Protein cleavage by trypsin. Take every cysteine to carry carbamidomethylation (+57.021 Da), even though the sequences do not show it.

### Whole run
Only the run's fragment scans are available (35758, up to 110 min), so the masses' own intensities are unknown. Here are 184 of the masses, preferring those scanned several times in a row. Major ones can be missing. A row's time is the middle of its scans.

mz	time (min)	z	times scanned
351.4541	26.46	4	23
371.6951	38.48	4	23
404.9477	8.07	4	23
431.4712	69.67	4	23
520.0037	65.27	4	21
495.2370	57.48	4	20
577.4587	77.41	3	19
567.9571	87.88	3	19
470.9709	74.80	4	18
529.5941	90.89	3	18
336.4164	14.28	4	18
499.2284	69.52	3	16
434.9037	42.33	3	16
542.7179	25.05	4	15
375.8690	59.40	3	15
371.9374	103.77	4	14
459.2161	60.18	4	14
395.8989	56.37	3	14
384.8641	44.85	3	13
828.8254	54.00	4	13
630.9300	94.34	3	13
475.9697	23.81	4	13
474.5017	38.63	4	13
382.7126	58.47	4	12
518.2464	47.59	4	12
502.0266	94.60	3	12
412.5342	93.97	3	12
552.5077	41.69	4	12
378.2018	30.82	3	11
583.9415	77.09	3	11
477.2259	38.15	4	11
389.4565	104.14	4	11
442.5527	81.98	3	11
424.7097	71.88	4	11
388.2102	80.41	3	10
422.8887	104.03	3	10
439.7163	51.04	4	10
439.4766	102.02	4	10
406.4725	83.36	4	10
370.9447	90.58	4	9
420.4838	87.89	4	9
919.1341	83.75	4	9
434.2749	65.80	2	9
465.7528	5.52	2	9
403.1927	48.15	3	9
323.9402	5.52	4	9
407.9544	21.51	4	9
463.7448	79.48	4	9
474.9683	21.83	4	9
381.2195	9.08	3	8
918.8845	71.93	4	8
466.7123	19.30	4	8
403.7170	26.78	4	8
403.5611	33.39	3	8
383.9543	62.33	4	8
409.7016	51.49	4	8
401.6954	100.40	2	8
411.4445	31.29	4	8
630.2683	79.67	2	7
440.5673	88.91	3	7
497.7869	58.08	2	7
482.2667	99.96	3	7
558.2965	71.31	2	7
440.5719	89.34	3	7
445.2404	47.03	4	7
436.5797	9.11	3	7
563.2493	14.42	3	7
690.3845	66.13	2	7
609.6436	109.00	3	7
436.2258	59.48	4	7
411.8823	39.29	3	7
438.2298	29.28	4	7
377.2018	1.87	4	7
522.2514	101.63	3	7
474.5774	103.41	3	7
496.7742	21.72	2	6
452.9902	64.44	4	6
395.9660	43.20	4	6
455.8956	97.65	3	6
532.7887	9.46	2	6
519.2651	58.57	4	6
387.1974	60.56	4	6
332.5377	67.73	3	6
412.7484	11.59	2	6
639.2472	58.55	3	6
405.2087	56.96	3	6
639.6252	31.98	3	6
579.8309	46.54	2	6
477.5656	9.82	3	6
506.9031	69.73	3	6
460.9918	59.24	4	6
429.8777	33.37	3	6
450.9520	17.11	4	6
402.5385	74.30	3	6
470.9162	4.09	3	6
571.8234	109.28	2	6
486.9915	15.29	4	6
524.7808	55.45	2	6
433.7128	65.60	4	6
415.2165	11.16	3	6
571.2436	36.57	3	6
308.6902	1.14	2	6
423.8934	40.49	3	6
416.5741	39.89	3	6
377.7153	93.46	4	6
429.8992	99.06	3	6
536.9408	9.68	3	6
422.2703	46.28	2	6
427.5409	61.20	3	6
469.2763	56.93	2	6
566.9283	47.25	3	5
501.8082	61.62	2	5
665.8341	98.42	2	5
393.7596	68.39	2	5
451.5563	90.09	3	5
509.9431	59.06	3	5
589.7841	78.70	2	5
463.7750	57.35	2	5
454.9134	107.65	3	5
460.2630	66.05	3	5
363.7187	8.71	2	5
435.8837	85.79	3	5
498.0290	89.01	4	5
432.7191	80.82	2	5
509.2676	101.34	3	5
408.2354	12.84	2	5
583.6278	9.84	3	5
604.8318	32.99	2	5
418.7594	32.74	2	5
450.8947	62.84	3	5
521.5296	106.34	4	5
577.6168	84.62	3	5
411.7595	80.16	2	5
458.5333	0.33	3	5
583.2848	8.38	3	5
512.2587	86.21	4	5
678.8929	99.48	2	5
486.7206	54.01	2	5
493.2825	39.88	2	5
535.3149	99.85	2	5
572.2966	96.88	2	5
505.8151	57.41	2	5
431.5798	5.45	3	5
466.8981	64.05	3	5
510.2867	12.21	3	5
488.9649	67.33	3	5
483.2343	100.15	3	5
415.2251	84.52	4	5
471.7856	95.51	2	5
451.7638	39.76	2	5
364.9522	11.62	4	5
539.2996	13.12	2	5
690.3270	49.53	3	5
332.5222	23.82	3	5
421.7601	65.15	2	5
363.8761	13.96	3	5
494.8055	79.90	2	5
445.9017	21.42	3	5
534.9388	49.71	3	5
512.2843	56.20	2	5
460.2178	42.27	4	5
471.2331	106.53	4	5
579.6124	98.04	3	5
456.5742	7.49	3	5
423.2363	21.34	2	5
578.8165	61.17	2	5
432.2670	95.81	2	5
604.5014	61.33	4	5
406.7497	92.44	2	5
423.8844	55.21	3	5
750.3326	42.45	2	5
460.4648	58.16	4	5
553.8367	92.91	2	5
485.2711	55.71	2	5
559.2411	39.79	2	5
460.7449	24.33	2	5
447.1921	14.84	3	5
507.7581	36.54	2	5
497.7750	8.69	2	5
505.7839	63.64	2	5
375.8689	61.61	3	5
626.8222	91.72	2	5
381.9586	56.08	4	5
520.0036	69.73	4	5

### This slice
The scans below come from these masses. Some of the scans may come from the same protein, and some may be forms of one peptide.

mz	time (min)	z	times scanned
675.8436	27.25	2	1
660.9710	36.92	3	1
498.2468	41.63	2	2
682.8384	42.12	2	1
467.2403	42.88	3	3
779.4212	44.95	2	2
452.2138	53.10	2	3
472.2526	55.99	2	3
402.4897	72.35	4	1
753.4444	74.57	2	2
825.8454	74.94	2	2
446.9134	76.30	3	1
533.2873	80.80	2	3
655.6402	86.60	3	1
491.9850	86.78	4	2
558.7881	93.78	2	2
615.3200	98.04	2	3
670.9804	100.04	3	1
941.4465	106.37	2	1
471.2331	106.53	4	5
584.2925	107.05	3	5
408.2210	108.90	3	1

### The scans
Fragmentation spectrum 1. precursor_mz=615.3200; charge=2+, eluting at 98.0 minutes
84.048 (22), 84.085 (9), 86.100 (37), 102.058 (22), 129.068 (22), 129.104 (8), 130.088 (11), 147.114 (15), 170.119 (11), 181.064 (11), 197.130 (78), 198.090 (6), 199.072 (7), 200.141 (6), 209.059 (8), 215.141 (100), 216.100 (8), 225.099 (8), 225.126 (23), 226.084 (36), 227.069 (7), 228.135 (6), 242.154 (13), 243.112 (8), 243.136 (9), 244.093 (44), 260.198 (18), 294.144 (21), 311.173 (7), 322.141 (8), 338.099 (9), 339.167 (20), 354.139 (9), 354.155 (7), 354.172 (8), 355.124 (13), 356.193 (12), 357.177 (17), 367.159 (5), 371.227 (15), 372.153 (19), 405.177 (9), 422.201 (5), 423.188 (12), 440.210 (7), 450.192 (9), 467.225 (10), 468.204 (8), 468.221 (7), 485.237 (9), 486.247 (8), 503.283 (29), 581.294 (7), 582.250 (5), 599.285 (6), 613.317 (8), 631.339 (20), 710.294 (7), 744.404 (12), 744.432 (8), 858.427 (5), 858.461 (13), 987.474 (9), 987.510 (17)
Marked peaks: y1-NH3 130.088, y1 147.114, a2 215.141, b2-H2O 225.126, b2 243.136, y2 260.198, internal-IEN-H2O 339.167, internal-QNE-H2O 354.139, b3-H2O 354.172, internal-NLQ 356.193, internal-IEN 357.177, y3-H2O 371.227, internal-QNE 372.153, b4-H2O 468.204, internal-ENLQ 485.237, y4-NH3 486.247, y4 503.283, b5-H2O 581.294, y5 631.339, y6 744.432, y7 858.461, y8 987.510
Call: EIENLQNEIK
Posterior probability: 0.99
Protein: C4-type zinc ribbon domain-containing protein (HGK51_04675, A0ABD7CCL2)

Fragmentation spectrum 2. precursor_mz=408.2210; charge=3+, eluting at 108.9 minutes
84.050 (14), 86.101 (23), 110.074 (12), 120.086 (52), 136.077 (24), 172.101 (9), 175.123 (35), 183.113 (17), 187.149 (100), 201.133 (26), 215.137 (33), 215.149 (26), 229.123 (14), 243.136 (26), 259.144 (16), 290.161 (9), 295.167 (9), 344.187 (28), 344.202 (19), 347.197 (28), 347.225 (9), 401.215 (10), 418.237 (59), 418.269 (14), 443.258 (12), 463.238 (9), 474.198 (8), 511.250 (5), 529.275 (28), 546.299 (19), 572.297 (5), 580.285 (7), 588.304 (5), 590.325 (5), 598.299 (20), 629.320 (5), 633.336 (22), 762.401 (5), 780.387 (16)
Marked peaks: b2 215.137, y2-NH3 259.144, b3 344.187, y3 347.197, y4-NH3 401.215, y4 418.237, b4 443.258, y5-NH3 529.275, y5 546.299, b5-H2O 572.297, b5 590.325, y6 633.336, y7-H2O 762.401, y7 780.387
Call: TIEVFSQAATR
Posterior probability: 0.99
Protein: a variant or close relative of Cysteine desulfurase IscS (iscS, Q9ZML2)

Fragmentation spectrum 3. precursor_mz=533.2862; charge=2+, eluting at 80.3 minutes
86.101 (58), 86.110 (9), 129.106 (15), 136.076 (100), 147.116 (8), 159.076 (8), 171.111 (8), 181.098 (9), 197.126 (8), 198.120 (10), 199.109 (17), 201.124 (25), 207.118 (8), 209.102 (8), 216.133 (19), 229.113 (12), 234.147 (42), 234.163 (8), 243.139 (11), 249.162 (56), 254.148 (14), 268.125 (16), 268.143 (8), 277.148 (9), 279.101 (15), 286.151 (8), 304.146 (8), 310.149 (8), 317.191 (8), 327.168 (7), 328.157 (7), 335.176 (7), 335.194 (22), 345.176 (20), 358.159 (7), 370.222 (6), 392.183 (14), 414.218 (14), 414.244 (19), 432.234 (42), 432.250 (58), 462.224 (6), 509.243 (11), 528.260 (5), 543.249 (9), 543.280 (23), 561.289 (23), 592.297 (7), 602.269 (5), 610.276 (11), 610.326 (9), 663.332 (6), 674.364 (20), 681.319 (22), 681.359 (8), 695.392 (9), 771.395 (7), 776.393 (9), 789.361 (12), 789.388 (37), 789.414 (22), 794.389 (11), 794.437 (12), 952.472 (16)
Marked peaks: Imm-Y 136.076, internal-PT-H2O 181.098, internal-PT 199.109, y2-H2O 216.133, y2 234.147, a2 249.162, internal-YD 279.101, y3 335.194, b3 392.183, y4 432.250, y5-H2O 543.280, y5 561.289, y6 674.364, y7-H2O 771.395, y7 789.388, y8 952.472
Call: LYDLEPTSK
Posterior probability: 0.90
Protein: RNA polymerase sigma factor RpoD (rpoD, P55993)

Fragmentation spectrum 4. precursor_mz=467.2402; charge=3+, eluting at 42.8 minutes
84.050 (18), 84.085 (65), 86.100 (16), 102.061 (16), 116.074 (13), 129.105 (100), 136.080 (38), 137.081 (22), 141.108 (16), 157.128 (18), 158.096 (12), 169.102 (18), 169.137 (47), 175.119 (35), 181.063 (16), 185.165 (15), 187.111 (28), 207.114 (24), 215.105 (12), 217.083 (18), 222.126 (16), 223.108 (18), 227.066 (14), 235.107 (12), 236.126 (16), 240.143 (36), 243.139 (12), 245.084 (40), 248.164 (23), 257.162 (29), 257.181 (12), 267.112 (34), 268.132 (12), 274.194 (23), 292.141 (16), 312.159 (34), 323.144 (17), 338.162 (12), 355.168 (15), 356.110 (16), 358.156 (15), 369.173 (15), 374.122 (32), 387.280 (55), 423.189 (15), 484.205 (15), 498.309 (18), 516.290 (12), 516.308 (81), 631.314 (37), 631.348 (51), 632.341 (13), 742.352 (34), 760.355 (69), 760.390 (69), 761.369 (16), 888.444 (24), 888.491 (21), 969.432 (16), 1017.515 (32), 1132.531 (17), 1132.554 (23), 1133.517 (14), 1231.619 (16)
Marked peaks: y1 175.119, y2-NH3 257.162, b6-NH3++ 312.159, internal-EDE-H2O 356.110, internal-EDE 374.122, y4-H2O 498.309, y4 516.308, y5 631.348, y6 760.390, y7 888.491, y8 1017.515, y9 1132.554, y10 1231.619
Call: APVDEKEDELVR
Posterior probability: 0.99
Protein: a variant or close relative of RNA polymerase sigma factor RpoD (rpoD, P55993)

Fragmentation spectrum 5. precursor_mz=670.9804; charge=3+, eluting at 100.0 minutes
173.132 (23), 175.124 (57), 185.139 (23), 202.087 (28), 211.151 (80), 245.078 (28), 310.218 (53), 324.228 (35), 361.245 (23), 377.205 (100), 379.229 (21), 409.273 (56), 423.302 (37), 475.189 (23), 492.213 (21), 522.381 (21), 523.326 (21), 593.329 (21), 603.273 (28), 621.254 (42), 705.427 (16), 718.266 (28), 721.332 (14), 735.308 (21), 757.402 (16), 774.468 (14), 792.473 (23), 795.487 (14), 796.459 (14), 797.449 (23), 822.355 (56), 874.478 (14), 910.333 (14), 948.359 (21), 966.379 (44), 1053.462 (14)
Marked peaks: b3 324.228, b4 423.302, y4-NH3 475.189, internal-PIVVN 523.326, y5 621.254, b7-H2O 705.427, y6 735.308, b8-H2O 792.473, y7 822.355, y9 966.379
Call: IPIVVNSSM[Oxidation]SGSSNEDMAR picked at isotope +1
Posterior probability: 0.90
Protein: Chemotaxis protein CheV1 (cheV1, O24864)

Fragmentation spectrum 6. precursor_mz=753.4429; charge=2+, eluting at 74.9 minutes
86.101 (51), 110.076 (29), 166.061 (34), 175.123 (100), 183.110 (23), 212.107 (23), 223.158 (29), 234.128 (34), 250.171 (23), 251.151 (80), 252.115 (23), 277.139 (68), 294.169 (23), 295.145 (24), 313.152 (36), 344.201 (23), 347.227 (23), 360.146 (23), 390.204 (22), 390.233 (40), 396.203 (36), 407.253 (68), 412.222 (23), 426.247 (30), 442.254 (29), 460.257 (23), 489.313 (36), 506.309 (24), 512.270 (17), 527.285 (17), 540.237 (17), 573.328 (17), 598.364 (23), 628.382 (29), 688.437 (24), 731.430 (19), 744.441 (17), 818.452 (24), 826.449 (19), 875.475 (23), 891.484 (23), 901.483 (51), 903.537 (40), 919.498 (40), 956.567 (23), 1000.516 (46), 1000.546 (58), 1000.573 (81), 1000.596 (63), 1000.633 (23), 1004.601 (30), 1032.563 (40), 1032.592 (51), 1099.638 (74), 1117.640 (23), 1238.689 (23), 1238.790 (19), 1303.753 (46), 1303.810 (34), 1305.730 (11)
Marked peaks: a2 223.158, b2 251.151, internal-PNT 313.152, b3 407.253, b8++ 460.257, internal-PNTTL 527.285, y11++ 628.382, y6 688.437, p-H2O++ 744.441, b7 818.452, b8-H2O 901.483, y8 903.537, b8 919.498, y9 1000.573, a9 1004.601, b9 1032.592, y10 1099.638
Call: IHRVPNTTLISVR
Posterior probability: 0.99
Protein: a variant or close relative of Cysteine desulfurase IscS (iscS, Q9ZML2)

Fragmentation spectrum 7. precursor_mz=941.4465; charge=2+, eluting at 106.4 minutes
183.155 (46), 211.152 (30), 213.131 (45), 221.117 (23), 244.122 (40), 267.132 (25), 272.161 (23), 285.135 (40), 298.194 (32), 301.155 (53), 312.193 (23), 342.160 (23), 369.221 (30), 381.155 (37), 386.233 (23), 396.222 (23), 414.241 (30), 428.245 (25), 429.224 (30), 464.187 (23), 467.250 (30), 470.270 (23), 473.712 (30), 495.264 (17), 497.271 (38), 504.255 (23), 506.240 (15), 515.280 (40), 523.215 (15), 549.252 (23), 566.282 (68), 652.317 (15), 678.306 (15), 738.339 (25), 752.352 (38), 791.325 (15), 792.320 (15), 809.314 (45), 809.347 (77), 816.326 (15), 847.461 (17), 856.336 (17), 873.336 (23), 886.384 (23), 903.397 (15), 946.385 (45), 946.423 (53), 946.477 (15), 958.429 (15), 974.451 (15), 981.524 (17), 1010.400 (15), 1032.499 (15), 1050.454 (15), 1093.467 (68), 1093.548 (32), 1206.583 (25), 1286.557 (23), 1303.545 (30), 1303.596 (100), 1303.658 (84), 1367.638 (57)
Marked peaks: b4 301.155, b5-H2O 396.222, b5 414.241, y4-CH4SO 429.224, b6-H2O 497.271, b6 515.280, y5-CH4SO 566.282, y7-CH4SO 752.352, y7 816.326, y8-NH3 856.336, y11-CH4SO 1206.583, y12 1367.638
Call: SGVGLTPLFHGGEHM[Oxidation]NGR
Posterior probability: 0.60
Protein: Cysteine desulfurase IscS (iscS, Q9ZML2), if the peptide is right

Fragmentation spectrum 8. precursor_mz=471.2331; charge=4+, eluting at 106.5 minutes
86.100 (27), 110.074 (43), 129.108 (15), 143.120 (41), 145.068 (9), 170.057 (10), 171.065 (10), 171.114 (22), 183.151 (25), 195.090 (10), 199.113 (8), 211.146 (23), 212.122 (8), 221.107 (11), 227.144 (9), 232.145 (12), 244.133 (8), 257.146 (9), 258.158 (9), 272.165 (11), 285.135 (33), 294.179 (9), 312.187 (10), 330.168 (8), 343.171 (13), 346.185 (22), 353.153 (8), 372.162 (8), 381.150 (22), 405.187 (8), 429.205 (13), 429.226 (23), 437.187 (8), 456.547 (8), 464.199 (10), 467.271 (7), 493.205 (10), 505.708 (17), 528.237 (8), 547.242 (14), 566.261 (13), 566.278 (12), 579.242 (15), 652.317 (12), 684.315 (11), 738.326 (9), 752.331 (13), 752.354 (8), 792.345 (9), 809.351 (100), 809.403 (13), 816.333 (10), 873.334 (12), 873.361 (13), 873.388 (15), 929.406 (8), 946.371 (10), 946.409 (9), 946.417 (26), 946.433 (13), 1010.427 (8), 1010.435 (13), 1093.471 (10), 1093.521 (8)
Marked peaks: Imm-H 110.074, y2 232.145, b3 244.133, y3 346.185, y8-CH4SO++ 405.187, y8++ 437.187, y12+++ 456.547, y9++ 505.708, y5-CH4SO 566.278, y10++ 579.242, y12-CH4SO++ 652.317, y12++ 684.315, y7 816.333, y8 873.361, y9-CH4SO 946.417, y9 1010.427
Call: SGVGLTPLFHGGEHM[Oxidation]NGR
Posterior probability: 0.90
Protein: Cysteine desulfurase IscS (iscS, Q9ZML2)

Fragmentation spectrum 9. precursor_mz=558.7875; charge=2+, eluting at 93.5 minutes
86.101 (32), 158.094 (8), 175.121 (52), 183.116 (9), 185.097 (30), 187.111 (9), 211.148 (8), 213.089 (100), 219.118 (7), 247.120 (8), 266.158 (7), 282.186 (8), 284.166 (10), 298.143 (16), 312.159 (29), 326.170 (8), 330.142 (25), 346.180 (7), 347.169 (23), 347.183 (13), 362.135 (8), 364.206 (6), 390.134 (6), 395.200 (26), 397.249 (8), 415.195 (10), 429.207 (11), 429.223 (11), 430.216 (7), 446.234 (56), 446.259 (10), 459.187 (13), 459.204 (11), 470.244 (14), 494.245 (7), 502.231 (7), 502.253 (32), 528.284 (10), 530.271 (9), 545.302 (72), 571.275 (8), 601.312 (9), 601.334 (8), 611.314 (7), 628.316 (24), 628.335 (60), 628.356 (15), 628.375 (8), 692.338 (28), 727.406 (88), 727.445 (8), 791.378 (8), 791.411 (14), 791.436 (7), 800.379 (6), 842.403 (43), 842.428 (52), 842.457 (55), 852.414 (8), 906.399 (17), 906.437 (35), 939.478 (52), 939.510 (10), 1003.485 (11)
Marked peaks: y1-NH3 158.094, y1 175.121, b2 211.148, internal-PDV 312.159, b3 326.170, y3-NH3 330.142, internal-VM[Oxidation]V 346.180, y3 347.169, y4-NH3 429.207, y4 446.234, y9++ 502.253, y5-NH3 528.284, y5 545.302, y6 692.338, y7 791.411, y8 906.437, y9 1003.485
Call: IPDVM[Oxidation]VVGDR
Posterior probability: 0.99
Protein: Cysteine desulfurase IscS (iscS, Q9ZML2)

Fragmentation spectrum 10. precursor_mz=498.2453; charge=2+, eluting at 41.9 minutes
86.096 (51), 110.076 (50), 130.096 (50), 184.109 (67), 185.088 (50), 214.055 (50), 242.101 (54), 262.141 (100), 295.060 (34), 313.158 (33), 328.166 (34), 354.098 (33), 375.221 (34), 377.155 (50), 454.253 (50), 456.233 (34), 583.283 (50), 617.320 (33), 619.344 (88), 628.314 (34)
Marked peaks: Imm-L/I 86.096, y2 262.141, y3 375.221, b3 377.155, y5 619.344
Call: TM[Oxidation]QMILDK
Posterior probability: 0.80
Lower-ranked matches: TMQM[Oxidation]ILDK 0.10
Protein: Chemotaxis protein CheV1 (cheV1, O24864)

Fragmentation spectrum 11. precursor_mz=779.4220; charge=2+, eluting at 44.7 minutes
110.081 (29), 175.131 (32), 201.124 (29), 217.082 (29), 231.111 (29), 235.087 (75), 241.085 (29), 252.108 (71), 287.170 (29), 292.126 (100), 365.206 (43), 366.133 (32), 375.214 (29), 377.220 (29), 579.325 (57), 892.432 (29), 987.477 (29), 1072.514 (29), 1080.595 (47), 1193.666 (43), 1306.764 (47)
Marked peaks: b2 252.108, b5 579.325, y10 1080.595, y11 1193.666, y12 1306.764
Call: NHIITTVAEHPAVR
Posterior probability: 0.90
Protein: Cysteine desulfurase IscS (iscS, Q9ZML2)

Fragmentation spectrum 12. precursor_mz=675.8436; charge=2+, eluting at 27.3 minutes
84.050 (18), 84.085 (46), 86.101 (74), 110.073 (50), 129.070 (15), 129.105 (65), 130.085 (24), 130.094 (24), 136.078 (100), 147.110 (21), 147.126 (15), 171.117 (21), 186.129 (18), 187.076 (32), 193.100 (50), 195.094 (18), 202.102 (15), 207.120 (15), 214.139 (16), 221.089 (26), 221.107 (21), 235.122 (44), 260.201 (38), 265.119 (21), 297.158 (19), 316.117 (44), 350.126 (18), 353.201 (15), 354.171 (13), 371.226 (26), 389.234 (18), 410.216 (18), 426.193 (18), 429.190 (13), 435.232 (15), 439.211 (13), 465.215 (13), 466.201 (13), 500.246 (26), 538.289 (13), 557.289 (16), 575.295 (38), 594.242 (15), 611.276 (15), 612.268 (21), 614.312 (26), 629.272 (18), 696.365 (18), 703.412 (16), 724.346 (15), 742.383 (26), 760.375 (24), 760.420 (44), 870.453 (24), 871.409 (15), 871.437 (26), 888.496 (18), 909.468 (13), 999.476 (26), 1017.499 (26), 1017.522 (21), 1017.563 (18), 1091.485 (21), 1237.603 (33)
Marked peaks: y1-NH3 130.085, Imm-Y 136.078, y1 147.110, y2 260.201, y3-H2O 371.226, y3 389.234, y5-H2O 557.289, y5 575.295, y6 703.412, y7 760.420, y8-H2O 870.453, y8-NH3 871.437, y8 888.496, y9 1017.522, b10 1091.485, y11 1237.603
Call: IGYEQGKGEELK
Posterior probability: 0.99
Protein: NADH-quinone oxidoreductase (F7218_03840, A0A7K1P0L4)

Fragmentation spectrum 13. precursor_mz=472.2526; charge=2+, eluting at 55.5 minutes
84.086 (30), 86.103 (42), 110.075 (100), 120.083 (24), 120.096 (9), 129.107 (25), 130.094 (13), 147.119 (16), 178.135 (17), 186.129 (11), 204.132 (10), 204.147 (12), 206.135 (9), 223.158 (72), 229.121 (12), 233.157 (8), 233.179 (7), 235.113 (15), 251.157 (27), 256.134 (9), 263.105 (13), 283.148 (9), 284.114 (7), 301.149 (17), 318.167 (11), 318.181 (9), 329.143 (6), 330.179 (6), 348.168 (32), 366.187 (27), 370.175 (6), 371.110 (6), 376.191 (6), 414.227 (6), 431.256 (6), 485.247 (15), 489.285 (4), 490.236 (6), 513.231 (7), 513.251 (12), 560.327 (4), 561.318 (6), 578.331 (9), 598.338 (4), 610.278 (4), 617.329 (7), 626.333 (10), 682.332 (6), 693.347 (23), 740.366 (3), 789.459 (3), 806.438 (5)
Marked peaks: Imm-F 120.083, y2 204.132, a2 223.158, y3-NH3 301.149, y3 318.181, b3-H2O 348.168, y4-NH3 414.227, y4 431.256, a4 485.247, b4 513.251, y5 578.331, b5 626.333, y6 693.347, b6 740.366, y7 806.438
Call: HIDFINGK
Posterior probability: 0.99
Protein: Chemotaxis protein CheV1 (cheV1, O24864)

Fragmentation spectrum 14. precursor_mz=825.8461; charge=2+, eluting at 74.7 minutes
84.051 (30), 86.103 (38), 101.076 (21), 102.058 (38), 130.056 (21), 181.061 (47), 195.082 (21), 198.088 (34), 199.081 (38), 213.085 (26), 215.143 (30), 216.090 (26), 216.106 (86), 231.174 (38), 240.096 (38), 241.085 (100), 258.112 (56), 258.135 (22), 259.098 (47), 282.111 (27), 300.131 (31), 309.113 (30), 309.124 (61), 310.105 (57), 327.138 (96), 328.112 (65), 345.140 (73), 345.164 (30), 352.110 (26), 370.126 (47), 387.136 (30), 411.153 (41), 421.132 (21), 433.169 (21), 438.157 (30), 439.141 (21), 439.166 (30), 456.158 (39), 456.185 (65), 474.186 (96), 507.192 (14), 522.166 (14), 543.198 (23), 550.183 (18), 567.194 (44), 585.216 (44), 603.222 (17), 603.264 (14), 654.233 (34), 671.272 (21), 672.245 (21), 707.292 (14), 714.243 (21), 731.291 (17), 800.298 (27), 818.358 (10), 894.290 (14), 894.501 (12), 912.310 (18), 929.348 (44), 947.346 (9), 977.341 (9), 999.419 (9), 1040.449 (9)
Marked peaks: y2 231.174, b3-NH3 328.112, b3 345.140, b4 474.186, b5-H2O 585.216, b5 603.222, b6-H2O 672.245, b7-H2O 800.298, b8-H2O 929.348, b8 947.346
Call: ESQEESQEESQELV
Posterior probability: 0.90
Protein: C4-type zinc ribbon domain-containing protein (HGK51_04675, A0ABD7CCL2)

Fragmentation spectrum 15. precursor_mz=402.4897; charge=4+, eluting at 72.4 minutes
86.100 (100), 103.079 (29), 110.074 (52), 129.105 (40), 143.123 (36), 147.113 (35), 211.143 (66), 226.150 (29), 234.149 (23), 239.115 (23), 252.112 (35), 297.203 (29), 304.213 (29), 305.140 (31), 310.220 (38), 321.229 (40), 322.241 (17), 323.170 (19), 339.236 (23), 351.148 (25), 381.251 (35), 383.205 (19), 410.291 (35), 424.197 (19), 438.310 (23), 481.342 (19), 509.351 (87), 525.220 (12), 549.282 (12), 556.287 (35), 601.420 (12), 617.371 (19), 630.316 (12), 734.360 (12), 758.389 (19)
Marked peaks: Imm-L/I 86.100, Imm-H 110.074, y1 147.113, b4-NH3++ 211.143, y2 234.149, b3-H2O 321.229, b3 339.236, internal-PLVA 381.251, internal-THNA 424.197, b4 438.310, b5 509.351, y5 556.287, y7 758.389
Call: KPLVAIGGITTHNASK
Posterior probability: 0.90
Protein: Thiamine-phosphate synthase (thiE, A0ABD7CDC2)

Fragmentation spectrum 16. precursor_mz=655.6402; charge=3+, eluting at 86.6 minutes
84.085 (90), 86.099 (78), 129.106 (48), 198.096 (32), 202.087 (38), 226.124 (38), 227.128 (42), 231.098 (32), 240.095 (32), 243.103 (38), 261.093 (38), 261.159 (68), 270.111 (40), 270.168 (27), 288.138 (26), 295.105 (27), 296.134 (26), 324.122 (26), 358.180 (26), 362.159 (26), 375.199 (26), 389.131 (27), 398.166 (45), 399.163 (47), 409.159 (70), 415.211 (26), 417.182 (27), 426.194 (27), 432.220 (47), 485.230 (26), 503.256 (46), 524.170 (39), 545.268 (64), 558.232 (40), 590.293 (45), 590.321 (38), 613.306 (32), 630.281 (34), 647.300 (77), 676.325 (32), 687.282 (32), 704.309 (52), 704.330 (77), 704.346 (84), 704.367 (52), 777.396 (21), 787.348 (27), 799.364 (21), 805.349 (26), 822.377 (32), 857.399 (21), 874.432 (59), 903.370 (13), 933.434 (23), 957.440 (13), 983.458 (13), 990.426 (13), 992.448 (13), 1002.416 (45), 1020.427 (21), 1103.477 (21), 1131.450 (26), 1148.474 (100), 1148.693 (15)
Marked peaks: Imm-L/I 86.099, y2 261.159, y3 375.199, y4 432.220, y5 503.256, b4 545.268, y6 590.293, y7-NH3 630.281, y7 647.300, b5 676.325, y8 704.330, b6-H2O 787.348, b6 805.349, y10-NH3 857.399, y10 874.432, a8 992.448, b8-H2O 1002.416, b8 1020.427
Call: KWTEMEQSAGLGGSAGNNK
Posterior probability: 0.99
Protein: Chemotaxis protein CheV1 (cheV1, O24864)

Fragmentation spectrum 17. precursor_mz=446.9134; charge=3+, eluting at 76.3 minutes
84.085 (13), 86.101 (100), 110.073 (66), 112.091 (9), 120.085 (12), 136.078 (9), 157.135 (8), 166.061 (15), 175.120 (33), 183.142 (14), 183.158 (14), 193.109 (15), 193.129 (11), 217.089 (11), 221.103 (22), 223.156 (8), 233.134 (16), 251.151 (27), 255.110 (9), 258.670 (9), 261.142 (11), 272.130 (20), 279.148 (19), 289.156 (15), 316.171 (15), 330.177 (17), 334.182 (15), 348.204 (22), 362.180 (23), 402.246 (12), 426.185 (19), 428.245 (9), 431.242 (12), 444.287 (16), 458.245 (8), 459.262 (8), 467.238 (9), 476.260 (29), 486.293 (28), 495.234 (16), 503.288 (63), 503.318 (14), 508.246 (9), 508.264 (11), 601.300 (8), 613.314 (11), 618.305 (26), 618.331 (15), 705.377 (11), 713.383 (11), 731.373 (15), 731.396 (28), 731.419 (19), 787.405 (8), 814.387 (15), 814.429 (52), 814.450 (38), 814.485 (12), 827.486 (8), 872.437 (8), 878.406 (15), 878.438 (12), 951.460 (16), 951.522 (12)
Marked peaks: Imm-H 110.073, y1 175.120, y3-NH3++ 193.109, b2-H2O 193.129, y2-NH3 272.130, y2 289.156, y3 402.246, internal-PIHM[Oxidation] 495.234, y4 503.288, y8++ 508.246, y5-NH3 601.300, y10++ 613.314, y5 618.331, y6-H2O 713.383, y6 731.396, y7 878.438
Call: IPIHM[Oxidation]IDTINR
Posterior probability: 0.99
Protein: RNA polymerase sigma factor RpoD (rpoD, P55993)

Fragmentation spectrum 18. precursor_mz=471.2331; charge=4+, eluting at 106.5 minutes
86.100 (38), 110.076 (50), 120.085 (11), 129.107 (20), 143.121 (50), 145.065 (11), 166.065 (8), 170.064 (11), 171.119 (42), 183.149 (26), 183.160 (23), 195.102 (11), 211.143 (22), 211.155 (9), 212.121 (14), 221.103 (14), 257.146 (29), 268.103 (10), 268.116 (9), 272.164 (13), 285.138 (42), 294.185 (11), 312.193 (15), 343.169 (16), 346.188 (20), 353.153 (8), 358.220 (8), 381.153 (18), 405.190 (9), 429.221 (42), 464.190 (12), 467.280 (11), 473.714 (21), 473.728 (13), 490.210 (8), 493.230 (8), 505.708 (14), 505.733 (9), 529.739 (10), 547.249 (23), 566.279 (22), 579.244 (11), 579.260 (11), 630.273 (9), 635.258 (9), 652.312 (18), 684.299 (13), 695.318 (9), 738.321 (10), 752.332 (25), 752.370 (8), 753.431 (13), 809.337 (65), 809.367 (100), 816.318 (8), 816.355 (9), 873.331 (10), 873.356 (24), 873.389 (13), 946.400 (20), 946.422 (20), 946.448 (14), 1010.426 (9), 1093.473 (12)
The same precursor as scan 8 and at about the same time. Shared peaks include that scan's y3, y8, y9, y9++, y10++ and y12++.
Marked peaks: y3 346.188, y9-CH4SO++ 473.714, y9++ 505.708, y10-CH4SO++ 547.249, y5-CH4SO 566.279, y10++ 579.244, y5 630.273, y12-CH4SO++ 652.312, y12++ 684.299, y6-CH4SO 695.318, y7-CH4SO 752.332, y7 816.355, y8 873.356, y9-CH4SO 946.422, y9 1010.426
Call: SGVGLTPLFHGGEHM[Oxidation]NGR
Posterior probability: 0.90
Protein: Cysteine desulfurase IscS (iscS, Q9ZML2)

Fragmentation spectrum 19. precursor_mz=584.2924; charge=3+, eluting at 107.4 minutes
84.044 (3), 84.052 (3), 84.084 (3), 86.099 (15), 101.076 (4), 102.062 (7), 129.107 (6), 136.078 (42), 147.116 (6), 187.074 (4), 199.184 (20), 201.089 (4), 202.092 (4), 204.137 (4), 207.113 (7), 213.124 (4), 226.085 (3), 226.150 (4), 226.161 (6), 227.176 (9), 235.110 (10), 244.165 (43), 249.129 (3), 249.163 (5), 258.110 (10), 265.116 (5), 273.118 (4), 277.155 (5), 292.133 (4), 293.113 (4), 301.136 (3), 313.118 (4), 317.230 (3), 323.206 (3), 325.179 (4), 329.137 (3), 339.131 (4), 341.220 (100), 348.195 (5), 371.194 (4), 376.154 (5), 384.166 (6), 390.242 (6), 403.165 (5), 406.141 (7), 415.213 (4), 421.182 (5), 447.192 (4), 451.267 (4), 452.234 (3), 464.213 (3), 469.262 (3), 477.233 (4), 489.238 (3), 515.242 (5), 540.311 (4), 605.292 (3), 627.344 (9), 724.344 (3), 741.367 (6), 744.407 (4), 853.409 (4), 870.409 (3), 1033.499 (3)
Marked peaks: Imm-E-H2O 84.044, Imm-L/I 86.099, Imm-Y 136.078, a2 199.184, internal-AE 201.089, internal-YA-CO 207.113, b2 227.176, internal-YA 235.110, y2 244.165, internal-AEG 258.110, internal-YE-CO 265.116, internal-NSA 273.118, internal-LY 277.155, internal-YE 293.113, y3-H2O 323.206, y3 341.220, y7++ 371.194, b3 390.242, y4-H2O 451.267, internal-LYAE 477.233, y5 540.311, y6 627.344, y8-NH3 853.409, y9 1033.499
Call: ILYAEGAYENSAQPPK
Posterior probability: 0.98
Protein: a variant or close relative of C4-type zinc ribbon domain-containing protein (HGK51_04675, A0ABD7CCL2)

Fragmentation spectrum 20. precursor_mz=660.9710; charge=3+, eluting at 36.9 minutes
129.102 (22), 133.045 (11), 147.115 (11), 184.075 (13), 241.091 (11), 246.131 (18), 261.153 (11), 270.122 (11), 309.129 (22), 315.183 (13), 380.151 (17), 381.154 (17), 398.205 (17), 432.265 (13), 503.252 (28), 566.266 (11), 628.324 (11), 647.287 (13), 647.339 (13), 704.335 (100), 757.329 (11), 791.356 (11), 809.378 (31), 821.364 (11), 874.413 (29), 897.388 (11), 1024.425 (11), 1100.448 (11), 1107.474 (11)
Against scan 16, this peptide measures about 15.99 Da heavier. Shared peaks include scan 16's y2, y5 and y8.
Marked peaks: y1-H2O 129.102, y1 147.115, y2 261.153, b2 315.183, y5 503.252, y8 704.335, b6 821.364, b9 1107.474
Call: KWTEM[Oxidation]EQSAGLGGSAGNNK
Posterior probability: 0.90
Protein: Chemotaxis protein CheV1 (cheV1, O24864)

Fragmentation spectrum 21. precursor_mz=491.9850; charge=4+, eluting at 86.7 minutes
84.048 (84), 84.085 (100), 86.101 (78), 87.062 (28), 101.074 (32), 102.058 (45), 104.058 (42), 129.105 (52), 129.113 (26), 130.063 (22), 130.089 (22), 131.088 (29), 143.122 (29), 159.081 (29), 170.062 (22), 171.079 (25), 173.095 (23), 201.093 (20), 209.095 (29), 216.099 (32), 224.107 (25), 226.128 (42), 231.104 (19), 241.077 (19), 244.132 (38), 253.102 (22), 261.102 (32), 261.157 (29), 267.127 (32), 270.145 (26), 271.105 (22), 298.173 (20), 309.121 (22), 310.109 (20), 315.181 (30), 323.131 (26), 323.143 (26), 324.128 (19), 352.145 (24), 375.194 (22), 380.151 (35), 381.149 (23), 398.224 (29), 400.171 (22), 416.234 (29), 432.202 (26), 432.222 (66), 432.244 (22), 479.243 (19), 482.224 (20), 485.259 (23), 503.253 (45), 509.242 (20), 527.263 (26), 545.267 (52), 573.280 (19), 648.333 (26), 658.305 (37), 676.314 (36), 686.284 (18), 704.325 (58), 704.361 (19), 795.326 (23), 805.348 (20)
The same neutral mass as scan 16, at another charge and at about the same time. Recurring here: scan 16's b4, b5, b6, y2, y3, y4, y5 and y8.
Marked peaks: internal-SAG 216.099, y2-NH3 244.132, y2 261.157, b2 315.181, y3 375.194, b3-H2O 398.224, b3 416.234, y4 432.222, y5 503.253, b4-H2O 527.263, b4 545.267, b5-H2O 658.305, b5 676.314, y8 704.325, b6 805.348
Call: KWTEMEQSAGLGGSAGNNK
Posterior probability: 0.99
Protein: Chemotaxis protein CheV1 (cheV1, O24864)

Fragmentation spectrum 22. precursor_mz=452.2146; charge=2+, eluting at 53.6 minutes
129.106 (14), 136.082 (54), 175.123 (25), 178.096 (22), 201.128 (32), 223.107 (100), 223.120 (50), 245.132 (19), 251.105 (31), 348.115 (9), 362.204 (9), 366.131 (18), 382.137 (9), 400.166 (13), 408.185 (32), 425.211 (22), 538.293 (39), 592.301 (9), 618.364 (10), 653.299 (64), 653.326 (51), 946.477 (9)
Marked peaks: a2 223.107, b2 251.105, b3-H2O 348.115, b3 366.131, y3-NH3 408.185, y3 425.211, y4 538.293, y5 653.326
Call: SYDIYSR
Posterior probability: 0.95
Protein: ATP-dependent Clp protease proteolytic subunit (clpP, P56156)

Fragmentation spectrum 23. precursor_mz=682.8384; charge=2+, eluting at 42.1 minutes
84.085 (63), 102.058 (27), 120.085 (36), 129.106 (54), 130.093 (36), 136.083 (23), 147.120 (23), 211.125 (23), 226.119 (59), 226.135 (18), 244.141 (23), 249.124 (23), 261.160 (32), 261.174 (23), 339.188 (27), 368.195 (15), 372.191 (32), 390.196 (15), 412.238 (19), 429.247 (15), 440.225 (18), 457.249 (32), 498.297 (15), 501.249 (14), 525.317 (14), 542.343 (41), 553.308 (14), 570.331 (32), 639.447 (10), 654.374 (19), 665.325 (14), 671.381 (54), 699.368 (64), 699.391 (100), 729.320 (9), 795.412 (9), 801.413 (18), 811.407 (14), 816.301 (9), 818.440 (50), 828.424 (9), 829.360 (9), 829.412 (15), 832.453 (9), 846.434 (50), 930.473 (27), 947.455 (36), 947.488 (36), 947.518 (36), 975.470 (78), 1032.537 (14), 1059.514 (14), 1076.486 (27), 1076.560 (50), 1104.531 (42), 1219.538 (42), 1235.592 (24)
Marked peaks: y2 261.160, y3-H2O 372.191, y3 390.196, b4-NH3 440.225, b4 457.249, b5-NH3 553.308, b5 570.331, a6 671.381, b6 699.368, b7-H2O 828.424, b7-NH3 829.412, b7 846.434, a8 947.488, b8 975.470, b9 1104.531
Call: RAQTLEFEENK
Posterior probability: 0.99
Protein: Membrane protein (AA973_01900, A0A1A9H839)

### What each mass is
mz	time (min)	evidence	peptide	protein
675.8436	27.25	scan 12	IGYEQGKGEELK	NADH-quinone oxidoreductase (A0A7K1P0L4)
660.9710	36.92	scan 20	KWTEM[Oxidation]EQSAGLGGSAGNNK	cheV1
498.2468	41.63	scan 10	TM[Oxidation]QMILDK (site uncertain)	cheV1
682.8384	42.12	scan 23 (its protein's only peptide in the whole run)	RAQTLEFEENK	Membrane protein (A0A1A9H839) (rests on one peptide)
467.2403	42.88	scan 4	APVDEKEDELVR	a variant or close relative of rpoD
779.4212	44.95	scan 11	NHIITTVAEHPAVR	iscS
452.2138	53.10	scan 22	SYDIYSR	clpP
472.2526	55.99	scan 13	HIDFINGK	cheV1
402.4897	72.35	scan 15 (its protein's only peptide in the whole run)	KPLVAIGGITTHNASK	thiE (rests on one peptide)
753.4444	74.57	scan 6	IHRVPNTTLISVR	a variant or close relative of iscS
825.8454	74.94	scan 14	ESQEESQEESQELV	C4-type zinc ribbon domain-containing protein (A0ABD7CCL2)
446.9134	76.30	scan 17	IPIHM[Oxidation]IDTINR	rpoD
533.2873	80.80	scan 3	LYDLEPTSK	rpoD
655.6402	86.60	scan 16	KWTEMEQSAGLGGSAGNNK	cheV1
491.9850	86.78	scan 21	KWTEMEQSAGLGGSAGNNK	cheV1
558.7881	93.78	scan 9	IPDVM[Oxidation]VVGDR	iscS
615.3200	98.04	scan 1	EIENLQNEIK	C4-type zinc ribbon domain-containing protein (A0ABD7CCL2)
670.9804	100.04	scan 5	IPIVVNSSM[Oxidation]SGSSNEDMAR picked at isotope +1	cheV1
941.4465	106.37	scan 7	SGVGLTPLFHGGEHM[Oxidation]NGR (uncertain)	iscS, if the peptide is right
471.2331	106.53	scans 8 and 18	SGVGLTPLFHGGEHM[Oxidation]NGR	iscS
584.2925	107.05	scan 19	ILYAEGAYENSAQPPK	a variant or close relative of C4-type zinc ribbon domain-containing protein (A0ABD7CCL2)
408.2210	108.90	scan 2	TIEVFSQAATR	a variant or close relative of iscS

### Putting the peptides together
- Scans 1, 14 and 19: 3 peptides of C4-type zinc ribbon domain-containing protein (HGK51_04675, A0ABD7CCL2) or of its close relatives.
- Scans 2, 6, 8, 9, 11 and 18: 5 peptides of Cysteine desulfurase IscS (iscS, Q9ZML2) or of its close relatives. Scan 7 may belong here too.
- Scans 3, 4 and 17: 3 peptides of RNA polymerase sigma factor RpoD (rpoD, P55993) or of its close relatives.
- Scans 5, 10, 13, 16, 20 and 21: 4 peptides of Chemotaxis protein CheV1 (cheV1, O24864). These scans cover residues 132-150, 211-218, 223-230 and 276-294 of its 321 residues.